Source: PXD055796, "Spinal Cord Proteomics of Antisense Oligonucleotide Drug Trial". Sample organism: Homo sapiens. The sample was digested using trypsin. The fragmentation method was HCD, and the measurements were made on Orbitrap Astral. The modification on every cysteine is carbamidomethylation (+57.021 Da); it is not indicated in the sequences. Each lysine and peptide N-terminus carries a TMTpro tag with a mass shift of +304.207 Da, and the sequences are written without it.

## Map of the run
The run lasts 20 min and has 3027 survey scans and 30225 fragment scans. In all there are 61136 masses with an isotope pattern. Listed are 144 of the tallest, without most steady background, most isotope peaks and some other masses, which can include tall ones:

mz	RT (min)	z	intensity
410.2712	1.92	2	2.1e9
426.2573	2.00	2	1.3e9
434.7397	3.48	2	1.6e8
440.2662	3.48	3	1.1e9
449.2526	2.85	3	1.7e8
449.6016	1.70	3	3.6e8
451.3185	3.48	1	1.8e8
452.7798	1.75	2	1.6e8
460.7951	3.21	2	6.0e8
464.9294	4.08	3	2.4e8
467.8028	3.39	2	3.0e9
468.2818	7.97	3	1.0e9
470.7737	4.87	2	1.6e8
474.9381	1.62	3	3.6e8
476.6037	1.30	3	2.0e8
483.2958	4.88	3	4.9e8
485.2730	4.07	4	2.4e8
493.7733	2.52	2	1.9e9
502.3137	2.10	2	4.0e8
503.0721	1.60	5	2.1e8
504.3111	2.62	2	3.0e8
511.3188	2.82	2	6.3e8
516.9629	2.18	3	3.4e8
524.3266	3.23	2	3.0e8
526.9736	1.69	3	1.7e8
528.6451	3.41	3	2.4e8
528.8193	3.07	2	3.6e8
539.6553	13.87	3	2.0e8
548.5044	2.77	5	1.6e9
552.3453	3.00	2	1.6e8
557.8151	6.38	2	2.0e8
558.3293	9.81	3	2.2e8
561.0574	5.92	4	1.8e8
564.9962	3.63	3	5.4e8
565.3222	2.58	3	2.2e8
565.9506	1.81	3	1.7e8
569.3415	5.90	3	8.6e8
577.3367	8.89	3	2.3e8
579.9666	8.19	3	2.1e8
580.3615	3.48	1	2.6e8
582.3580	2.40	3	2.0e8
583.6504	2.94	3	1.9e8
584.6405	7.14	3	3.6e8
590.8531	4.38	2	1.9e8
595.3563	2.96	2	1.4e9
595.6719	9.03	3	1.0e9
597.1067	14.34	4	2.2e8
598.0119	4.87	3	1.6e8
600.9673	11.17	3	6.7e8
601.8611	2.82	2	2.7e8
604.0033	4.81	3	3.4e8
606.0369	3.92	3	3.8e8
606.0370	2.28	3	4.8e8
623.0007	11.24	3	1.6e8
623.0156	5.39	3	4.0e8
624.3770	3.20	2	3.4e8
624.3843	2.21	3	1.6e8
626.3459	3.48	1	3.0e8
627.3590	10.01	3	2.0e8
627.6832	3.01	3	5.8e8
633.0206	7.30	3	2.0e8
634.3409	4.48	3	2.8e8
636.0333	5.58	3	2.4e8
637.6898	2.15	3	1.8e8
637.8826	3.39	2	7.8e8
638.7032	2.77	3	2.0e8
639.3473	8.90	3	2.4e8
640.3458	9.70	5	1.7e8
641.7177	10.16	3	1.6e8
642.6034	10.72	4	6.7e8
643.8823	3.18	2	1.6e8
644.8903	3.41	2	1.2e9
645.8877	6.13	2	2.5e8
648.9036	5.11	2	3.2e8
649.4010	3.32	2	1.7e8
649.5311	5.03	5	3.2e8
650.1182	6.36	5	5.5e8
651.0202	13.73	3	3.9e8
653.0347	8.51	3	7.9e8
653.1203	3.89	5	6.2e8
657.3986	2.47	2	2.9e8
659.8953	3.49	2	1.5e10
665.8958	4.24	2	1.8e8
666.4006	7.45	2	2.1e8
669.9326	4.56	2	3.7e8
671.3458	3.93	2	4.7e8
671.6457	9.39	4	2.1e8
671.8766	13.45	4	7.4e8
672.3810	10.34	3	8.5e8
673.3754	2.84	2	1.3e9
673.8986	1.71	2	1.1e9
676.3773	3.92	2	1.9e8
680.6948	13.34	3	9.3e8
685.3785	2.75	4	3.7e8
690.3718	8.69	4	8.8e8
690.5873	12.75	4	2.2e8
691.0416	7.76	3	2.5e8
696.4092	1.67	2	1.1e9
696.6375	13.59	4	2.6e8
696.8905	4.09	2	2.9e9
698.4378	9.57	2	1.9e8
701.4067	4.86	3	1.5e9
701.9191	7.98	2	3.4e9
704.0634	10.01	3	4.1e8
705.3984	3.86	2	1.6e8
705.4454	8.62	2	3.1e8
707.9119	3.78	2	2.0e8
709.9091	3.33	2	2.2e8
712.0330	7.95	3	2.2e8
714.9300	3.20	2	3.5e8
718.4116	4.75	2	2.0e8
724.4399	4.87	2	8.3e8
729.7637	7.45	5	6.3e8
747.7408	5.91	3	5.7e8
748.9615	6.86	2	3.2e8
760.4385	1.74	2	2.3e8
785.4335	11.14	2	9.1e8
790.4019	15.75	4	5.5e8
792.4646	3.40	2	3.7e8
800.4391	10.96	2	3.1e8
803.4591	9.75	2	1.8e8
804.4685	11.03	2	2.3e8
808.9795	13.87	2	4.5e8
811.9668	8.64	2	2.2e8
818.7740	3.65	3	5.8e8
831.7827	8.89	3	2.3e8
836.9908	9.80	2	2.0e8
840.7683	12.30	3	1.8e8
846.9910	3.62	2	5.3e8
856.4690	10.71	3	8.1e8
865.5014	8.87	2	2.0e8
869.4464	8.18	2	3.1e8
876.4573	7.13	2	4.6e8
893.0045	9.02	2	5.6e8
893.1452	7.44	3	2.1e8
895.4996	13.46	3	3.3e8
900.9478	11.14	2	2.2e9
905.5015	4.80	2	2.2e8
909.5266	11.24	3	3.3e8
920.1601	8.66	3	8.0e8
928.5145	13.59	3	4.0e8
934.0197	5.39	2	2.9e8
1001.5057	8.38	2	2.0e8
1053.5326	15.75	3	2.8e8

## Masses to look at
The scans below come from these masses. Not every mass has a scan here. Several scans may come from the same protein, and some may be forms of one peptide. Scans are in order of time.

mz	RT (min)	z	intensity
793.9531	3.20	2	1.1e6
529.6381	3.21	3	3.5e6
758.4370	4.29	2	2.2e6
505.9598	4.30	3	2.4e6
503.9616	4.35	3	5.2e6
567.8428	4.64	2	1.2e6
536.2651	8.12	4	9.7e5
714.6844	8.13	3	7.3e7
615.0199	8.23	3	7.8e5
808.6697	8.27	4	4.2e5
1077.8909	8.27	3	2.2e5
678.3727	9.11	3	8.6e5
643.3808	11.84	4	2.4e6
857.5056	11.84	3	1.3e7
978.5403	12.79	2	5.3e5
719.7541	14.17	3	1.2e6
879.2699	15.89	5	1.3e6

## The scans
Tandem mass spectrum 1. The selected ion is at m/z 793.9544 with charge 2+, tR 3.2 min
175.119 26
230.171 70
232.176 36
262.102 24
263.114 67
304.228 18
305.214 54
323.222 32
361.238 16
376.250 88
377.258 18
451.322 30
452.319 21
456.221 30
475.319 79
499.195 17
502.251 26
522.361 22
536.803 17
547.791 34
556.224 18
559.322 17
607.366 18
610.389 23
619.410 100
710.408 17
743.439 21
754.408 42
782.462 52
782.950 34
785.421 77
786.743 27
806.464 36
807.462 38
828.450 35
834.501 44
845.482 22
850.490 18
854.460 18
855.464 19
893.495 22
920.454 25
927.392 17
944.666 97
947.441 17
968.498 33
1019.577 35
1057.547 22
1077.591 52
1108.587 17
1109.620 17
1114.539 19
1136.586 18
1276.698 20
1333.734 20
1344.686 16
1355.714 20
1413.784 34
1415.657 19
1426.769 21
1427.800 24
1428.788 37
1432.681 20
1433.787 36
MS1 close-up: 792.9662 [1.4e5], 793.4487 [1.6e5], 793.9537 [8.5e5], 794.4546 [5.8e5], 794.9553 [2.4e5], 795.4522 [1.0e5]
Ranked matches:
1. AVYDTNPAK	99%
Identified fragments: y_1 (451.322), y_2 (522.361), y_3 (619.410), y_5 (834.501), b_1 (376.250), b_2 (475.319), b_5 (854.460), b_6 (968.498), b_8 (1136.586), y_7-18^2 (547.791), a_3 (610.389), cleaved tag (305.214), b_5 isotope (855.464)

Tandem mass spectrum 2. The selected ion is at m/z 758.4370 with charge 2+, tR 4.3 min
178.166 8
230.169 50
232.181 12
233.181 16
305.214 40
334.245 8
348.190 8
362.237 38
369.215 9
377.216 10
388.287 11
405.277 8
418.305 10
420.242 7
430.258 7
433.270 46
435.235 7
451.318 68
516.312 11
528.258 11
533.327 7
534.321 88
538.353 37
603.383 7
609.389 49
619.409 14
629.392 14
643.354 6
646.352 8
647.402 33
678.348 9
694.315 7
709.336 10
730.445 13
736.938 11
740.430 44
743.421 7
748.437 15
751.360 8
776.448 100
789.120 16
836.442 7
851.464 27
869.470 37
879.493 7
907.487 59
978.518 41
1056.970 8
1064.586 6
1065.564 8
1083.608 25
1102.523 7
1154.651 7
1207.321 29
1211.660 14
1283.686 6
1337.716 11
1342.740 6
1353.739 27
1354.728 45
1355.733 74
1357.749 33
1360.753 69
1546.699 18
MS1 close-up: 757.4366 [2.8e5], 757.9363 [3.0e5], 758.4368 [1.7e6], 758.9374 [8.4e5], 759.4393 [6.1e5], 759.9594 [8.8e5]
Ranked matches:
1. GATIEMASK	99%
Identified fragments: y_1 (451.318), y_2 (538.353), y_3 (609.389), y_4 (740.430), y_5 (869.470), y_5^2 (435.235), y_7 (1083.608), y_8 (1154.651), b_1 (362.237), b_2 (433.270), b_3 (534.321), b_4 (647.402), b_5 (776.448), b_6 (907.487), b_7 (978.518), b_8 (1065.564), y_5-18 (851.464), b_3-18 (516.312), b_4-18 (629.392), a_1 (334.245), a_2 (405.277), a_4 (619.409), a_6 (879.493), cleaved tag (305.214)

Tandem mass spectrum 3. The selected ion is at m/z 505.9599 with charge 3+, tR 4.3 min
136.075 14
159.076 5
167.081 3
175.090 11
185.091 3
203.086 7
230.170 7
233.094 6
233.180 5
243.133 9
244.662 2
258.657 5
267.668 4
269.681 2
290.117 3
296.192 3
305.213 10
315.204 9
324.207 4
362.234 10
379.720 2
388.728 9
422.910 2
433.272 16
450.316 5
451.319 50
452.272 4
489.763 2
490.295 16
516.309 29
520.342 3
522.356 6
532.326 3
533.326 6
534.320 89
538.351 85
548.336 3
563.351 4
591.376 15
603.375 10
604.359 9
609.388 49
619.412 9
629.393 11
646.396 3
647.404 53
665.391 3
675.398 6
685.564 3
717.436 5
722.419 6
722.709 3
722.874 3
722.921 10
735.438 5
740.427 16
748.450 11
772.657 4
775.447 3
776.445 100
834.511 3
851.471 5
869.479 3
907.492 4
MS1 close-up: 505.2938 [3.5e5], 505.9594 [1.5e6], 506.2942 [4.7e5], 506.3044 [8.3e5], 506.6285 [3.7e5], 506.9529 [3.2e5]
Same neutral mass as scan 2, at another charge and at about the same time. Recurring here: that scan's b_3, b_4, b_5, b_6, y_1, y_2, y_3 and y_4.
Ranked matches:
1. GATIEMASK	99%
Identified fragments: y_1 (451.319), y_2 (538.351), y_2^2 (269.681), y_3 (609.388), y_4 (740.427), b_1 (362.234), b_2 (433.272), b_3 (534.320), b_4 (647.404), b_5 (776.445), b_6 (907.492), y_2-18 (520.342), y_3-18 (591.376), y_3-18^2 (296.192), y_4-18 (722.419), b_3-18 (516.309), b_4-18 (629.393), a_4 (619.412), a_5 (748.450), int(AS) (159.076), int(MA-28) (175.090), int(MA) (203.086), int(IE) (243.133), int(MAS) (290.117), cleaved tag (305.213)

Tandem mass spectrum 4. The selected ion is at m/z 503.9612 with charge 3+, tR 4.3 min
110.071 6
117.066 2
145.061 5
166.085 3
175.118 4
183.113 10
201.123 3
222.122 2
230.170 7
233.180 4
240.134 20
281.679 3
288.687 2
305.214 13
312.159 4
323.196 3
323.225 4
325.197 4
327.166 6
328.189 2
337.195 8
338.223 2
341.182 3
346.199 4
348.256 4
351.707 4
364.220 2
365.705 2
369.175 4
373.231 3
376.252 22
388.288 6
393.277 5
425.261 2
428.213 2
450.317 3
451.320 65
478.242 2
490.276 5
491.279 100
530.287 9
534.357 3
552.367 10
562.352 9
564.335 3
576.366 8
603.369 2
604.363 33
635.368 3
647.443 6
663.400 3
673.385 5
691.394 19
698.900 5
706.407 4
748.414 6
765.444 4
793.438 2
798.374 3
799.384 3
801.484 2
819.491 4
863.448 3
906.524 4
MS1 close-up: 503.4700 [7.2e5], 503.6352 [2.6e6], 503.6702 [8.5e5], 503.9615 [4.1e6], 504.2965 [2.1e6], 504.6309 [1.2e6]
Ranked matches:
1. ADISGN(-nh3)ITK	75%
Identified fragments: y_1 (451.320), y_2 (552.367), y_5 (819.491), y_6 (906.524), b_1 (376.252), b_2 (491.279), b_3 (604.363), b_4 (691.394), b_5 (748.414), y_2-18 (534.357), y_3-18 (647.443), y_5-18 (801.484), b_4-18 (673.385), a_1 (348.256), a_3 (576.366), a_4 (663.400), int(SG-28) (117.066), int(SG) (145.061), int(IS-18) (183.113), int(IS) (201.123), int(GN(-nh3)IT) (369.175), cleaved tag (305.214)

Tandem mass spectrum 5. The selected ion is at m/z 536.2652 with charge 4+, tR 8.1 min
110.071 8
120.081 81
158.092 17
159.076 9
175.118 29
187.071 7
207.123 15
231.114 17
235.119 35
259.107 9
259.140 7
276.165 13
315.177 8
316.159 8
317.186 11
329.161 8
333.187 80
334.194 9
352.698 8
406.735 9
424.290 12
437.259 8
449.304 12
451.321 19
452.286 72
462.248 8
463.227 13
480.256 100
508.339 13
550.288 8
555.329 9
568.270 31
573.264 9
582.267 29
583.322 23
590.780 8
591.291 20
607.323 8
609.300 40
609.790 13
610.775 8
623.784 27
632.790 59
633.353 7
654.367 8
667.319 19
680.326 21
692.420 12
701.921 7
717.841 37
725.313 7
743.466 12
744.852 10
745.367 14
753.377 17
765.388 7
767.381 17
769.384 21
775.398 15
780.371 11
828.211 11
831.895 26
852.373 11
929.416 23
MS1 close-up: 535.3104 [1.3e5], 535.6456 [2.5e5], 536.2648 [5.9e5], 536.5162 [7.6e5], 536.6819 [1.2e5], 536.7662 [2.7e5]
Ranked matches:
1. FMADCPHTIGVEFGTR	99%
Identified fragments: y_1 (175.118), y_2 (276.165), y_3 (333.187), y_4 (480.256), y_5 (609.300), y_7 (765.388), y_11^2 (607.323), y_13^2 (744.852), y_14^2 (780.371), b_1 (452.286), b_2 (583.322), b_3 (654.367), b_4 (769.384), b_5 (929.416), b_7^2 (582.267), b_8^2 (632.790), b_10^2 (717.841), b_11^2 (767.381), b_12^2 (831.895), y_1-17 (158.092), y_2-17 (259.140), y_3-18 (315.177), y_3-17 (316.159), y_4-18 (462.248), y_4-17 (463.227), y_5-18 (591.291), y_10-17^2 (550.288), b_7-18^2 (573.264), b_8-18^2 (623.784), b_9-18^2 (680.326), a_1 (424.290), a_2 (555.329), int(GT) (159.076), int(AD) (187.071), int(PH-28) (207.123), int(PH) (235.119), imm. H (110.071), imm. F (120.081)

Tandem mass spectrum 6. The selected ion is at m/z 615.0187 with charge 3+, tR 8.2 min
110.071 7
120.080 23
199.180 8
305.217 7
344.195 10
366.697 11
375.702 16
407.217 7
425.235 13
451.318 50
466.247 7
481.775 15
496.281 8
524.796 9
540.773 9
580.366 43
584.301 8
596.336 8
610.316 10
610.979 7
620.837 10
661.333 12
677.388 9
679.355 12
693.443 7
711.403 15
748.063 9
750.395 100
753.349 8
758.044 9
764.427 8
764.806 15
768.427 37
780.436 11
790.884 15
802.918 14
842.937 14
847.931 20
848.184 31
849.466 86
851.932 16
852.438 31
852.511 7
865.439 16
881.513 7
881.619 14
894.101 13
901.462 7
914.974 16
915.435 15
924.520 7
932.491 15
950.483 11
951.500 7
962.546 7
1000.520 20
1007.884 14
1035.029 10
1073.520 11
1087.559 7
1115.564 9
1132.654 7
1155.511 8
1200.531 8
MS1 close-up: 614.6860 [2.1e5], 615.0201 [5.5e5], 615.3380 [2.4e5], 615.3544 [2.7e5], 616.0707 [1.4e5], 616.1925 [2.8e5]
Ranked matches:
1. TEGSAVILGMEK	99%
Identified fragments: y_1 (451.318), y_2 (580.366), y_3 (711.403), y_4 (768.427), y_5 (881.513), b_4 (679.355), b_5 (750.395), b_6 (849.466), b_7 (962.546), b_9 (1132.654), cleaved tag (305.217)

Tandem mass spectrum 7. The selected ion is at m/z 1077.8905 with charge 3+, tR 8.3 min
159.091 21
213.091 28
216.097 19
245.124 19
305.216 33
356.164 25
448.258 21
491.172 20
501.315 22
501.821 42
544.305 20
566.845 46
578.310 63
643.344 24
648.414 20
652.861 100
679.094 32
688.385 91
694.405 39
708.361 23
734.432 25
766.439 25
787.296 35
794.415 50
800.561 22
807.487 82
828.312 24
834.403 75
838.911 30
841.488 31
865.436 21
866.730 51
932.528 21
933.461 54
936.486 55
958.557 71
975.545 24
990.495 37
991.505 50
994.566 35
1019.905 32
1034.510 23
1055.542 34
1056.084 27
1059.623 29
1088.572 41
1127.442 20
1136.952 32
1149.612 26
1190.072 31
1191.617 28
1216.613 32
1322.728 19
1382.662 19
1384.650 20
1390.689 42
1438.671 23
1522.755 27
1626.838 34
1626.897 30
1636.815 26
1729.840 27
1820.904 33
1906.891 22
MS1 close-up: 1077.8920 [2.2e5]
Ranked matches:
1. KYTMGDAPDYDRSQ(deam)WLNEK via the M+1 peak	80%
Identified fragments: y_3 (694.405), y_4 (807.487), b_3^2 (501.315), b_4^2 (566.845), b_6^2 (652.861), b_7^2 (688.385), b_9^2 (794.415), b_11^2 (933.461), b_18^2 (1390.689), y_5-18 (975.545), y_7-18 (1191.617), y_10-17 (1626.838), imm. W (159.091), cleaved tag (305.216), b_3^2 isotope (501.821)

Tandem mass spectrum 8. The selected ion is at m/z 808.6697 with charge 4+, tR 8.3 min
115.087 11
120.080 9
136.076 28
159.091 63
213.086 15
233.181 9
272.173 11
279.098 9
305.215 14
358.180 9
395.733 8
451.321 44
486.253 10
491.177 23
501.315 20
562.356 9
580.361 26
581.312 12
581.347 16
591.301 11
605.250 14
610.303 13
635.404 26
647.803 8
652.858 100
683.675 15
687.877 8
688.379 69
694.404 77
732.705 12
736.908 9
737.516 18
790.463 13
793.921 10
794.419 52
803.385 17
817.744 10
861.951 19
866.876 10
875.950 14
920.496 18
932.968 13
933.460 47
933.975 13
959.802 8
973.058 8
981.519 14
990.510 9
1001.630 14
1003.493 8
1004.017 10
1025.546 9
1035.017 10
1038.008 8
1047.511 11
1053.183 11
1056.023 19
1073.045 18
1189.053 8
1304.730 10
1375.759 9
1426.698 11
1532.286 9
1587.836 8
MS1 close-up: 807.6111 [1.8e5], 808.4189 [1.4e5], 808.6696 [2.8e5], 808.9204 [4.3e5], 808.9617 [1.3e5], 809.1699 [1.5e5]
Ranked matches:
1. KYTMGDAPDYDRSQ(deam)WLNEK via the M+1 peak	85%
Identified fragments: y_1 (451.321), y_2 (580.361), y_3 (694.404), b_1 (737.516), b_3 (1001.630), b_3^2 (501.315), b_6 (1304.730), b_6^2 (652.858), b_7 (1375.759), b_7^2 (688.379), b_8^2 (736.908), b_9 (1587.836), b_9^2 (794.419), b_10^2 (875.950), b_11^2 (933.460), y_2-18 (562.356), y_4-17 (790.463), y_4-17^2 (395.733), int(PD) (213.086), int(DY) (279.098), int(PDYD) (491.177), imm. Y (136.076), imm. W (159.091), cleaved tag (305.215)

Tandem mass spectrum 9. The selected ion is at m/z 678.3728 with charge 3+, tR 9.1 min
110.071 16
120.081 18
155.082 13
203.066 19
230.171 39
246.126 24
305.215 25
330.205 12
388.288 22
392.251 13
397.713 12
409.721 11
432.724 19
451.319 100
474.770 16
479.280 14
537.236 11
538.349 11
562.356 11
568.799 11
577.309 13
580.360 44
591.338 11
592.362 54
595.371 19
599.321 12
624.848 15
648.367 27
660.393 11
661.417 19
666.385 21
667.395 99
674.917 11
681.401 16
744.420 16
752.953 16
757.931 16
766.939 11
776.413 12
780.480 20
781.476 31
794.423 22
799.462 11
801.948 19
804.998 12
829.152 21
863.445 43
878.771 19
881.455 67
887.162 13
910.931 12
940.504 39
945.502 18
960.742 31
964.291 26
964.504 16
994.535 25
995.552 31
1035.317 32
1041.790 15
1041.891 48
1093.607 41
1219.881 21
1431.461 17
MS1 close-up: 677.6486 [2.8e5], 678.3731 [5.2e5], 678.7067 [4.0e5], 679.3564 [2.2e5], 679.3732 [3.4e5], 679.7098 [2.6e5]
Ranked matches:
1. SSLSDSLVCISEK	99%
Identified fragments: y_1 (451.319), y_2 (580.360), y_3 (667.395), y_4 (780.480), y_5 (940.504), b_1 (392.251), b_2 (479.280), b_3 (592.362), b_5 (794.423), b_6 (881.455), b_7 (994.535), b_8 (1093.607), y_2-18 (562.356), b_5-18 (776.413), b_6-18 (863.445), int(SD) (203.066), cleaved tag (305.215)

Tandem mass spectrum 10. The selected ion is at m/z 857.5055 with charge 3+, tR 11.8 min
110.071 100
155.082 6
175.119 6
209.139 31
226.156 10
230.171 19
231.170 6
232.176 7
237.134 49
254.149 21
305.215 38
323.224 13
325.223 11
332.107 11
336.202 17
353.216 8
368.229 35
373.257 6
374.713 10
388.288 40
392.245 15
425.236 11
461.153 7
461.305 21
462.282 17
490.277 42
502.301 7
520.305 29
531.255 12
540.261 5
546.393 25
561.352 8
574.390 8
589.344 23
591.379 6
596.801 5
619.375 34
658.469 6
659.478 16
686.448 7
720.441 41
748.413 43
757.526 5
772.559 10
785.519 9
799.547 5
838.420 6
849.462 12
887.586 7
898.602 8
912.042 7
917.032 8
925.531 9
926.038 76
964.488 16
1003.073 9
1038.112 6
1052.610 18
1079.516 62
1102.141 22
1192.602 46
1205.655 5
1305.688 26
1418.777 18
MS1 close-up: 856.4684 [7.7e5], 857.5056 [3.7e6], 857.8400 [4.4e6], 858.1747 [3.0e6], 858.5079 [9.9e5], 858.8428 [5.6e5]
Ranked matches:
1. SQVETDDLILKPGVVHVI	99%
Identified fragments: y_2 (231.170), y_3 (368.229), y_7 (720.441), y_14^2 (912.042), b_1 (392.245), b_2 (520.305), b_3 (619.375), b_4 (748.413), b_5 (849.462), b_6 (964.488), b_7 (1079.516), b_8 (1192.602), b_9 (1305.688), b_10 (1418.777), b_11^2 (926.038), b_13^2 (1003.073), b_14^2 (1052.610), b_15^2 (1102.141), b_2-18 (502.301), b_11-18^2 (917.032), a_3 (591.379), int(PG) (155.082), int(VH-28) (209.139), int(VH) (237.134), int(PGV) (254.149), int(TDD) (332.107), int(VVH) (336.202), int(PGVV) (353.216), int(ETDD) (461.153), int(PGVVH) (490.277), int(LK) (546.393), int(PGVVHV) (589.344), int(ILK) (659.478), int(KPGV) (686.448), int(LILK) (772.559), imm. H (110.071), cleaved tag (305.215)

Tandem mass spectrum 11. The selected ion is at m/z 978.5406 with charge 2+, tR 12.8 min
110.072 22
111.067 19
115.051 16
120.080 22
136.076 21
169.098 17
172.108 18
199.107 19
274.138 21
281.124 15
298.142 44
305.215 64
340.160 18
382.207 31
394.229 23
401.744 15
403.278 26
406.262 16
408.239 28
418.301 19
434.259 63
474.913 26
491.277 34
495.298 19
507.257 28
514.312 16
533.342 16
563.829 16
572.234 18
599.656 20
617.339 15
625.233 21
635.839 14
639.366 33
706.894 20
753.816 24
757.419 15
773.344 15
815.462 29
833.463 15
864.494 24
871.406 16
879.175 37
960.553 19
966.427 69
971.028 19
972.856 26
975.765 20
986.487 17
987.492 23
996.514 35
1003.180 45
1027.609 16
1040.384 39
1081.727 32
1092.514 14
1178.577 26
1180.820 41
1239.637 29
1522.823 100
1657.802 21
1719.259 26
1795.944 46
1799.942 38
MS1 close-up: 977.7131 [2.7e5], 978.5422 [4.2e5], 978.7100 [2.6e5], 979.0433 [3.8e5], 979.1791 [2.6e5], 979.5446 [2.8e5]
Ranked matches:
1. EPNGLIVLYEVSYR	60%
Identified fragments: y_13 (1522.823), b_1 (434.259), b_5 (815.462), b_7 (1027.609), y_4-17 (507.257), a_1 (406.262), imm. Y (136.076), cleaved tag (305.215)

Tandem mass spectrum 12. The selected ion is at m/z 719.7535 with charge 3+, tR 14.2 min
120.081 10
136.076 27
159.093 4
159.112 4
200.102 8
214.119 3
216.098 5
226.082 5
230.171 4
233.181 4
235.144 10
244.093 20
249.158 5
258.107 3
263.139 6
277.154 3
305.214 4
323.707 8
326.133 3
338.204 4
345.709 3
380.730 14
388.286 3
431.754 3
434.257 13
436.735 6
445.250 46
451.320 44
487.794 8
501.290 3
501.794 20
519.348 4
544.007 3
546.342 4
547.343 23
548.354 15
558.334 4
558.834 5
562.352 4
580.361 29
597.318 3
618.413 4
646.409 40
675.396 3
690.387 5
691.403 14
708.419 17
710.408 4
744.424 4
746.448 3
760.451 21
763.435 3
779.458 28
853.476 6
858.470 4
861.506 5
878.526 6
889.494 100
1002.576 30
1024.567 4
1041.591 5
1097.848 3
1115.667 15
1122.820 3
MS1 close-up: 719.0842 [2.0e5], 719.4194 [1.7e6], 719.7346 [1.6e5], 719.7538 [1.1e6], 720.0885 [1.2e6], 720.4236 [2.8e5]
Ranked matches:
1. ELVNEIIYVAQEK via the M+1 peak	99%
Identified fragments: y_1 (451.320), y_2 (580.361), y_3 (708.419), y_4 (779.458), y_5 (878.526), y_6 (1041.591), b_1 (434.257), b_2 (547.343), b_3 (646.409), b_4 (760.451), b_5 (889.494), b_6 (1002.576), b_7 (1115.667), y_2-18 (562.352), y_3-18^2 (345.709), y_5-17 (861.506), y_6-17 (1024.567), y_9-17^2 (690.387), a_2 (519.348), a_3 (618.413), int(AQ) (200.102), int(VN) (214.119), int(NE-28) (216.098), int(NE-18) (226.082), int(YV-28) (235.144), int(NE) (244.093), int(IY-28) (249.158), int(QE) (258.107), int(YV) (263.139), int(IY) (277.154), imm. Y (136.076), cleaved tag (305.214)

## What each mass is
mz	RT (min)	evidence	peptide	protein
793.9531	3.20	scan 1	AVYDTNPAK	GLTP
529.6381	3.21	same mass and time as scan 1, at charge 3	AVYDTNPAK	GLTP
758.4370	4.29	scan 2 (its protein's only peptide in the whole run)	GATIEMASK	ARHGAP12 (rests on one peptide)
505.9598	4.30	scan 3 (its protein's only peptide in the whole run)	GATIEMASK	ARHGAP12 (rests on one peptide)
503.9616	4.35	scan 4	ADISGN(-nh3)ITK (uncertain)	GLTP, if the peptide is right
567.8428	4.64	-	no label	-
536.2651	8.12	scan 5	FMADCPHTIGVEFGTR	RAB14
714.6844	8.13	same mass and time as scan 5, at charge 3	FMADCPHTIGVEFGTR	RAB14
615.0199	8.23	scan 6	TEGSAVILGMEK	CRYBG3
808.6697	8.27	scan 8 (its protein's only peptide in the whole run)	KYTMGDAPDYDRSQ(deam)WLNEK via the M+1 peak	GSTM2 (or a close relative) (rests on one peptide)
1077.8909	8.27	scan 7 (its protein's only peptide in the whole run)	KYTMGDAPDYDRSQ(deam)WLNEK via the M+1 peak (uncertain)	GSTM2 (or a close relative), if the peptide is right (rests on one peptide)
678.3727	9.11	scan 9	SSLSDSLVCISEK	CRYBG3
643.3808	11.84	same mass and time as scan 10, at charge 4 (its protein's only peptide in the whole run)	SQVETDDLILKPGVVHVI	AQP4 (rests on one peptide)
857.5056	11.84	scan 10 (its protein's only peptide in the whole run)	SQVETDDLILKPGVVHVI	AQP4 (rests on one peptide)
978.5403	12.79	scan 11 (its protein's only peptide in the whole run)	EPNGLIVLYEVSYR (uncertain)	INSR, if the peptide is right (rests on one peptide)
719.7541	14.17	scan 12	ELVNEIIYVAQEK via the M+1 peak	CRYBG3
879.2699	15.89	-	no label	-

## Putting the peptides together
- Scans 6, 9 and 12: 3 peptides of Very large A-kinase anchor protein (CRYBG3, Q68DQ2). These scans cover residues 1307-1319, 1494-1506 and 1609-1620 of its 2970 residues.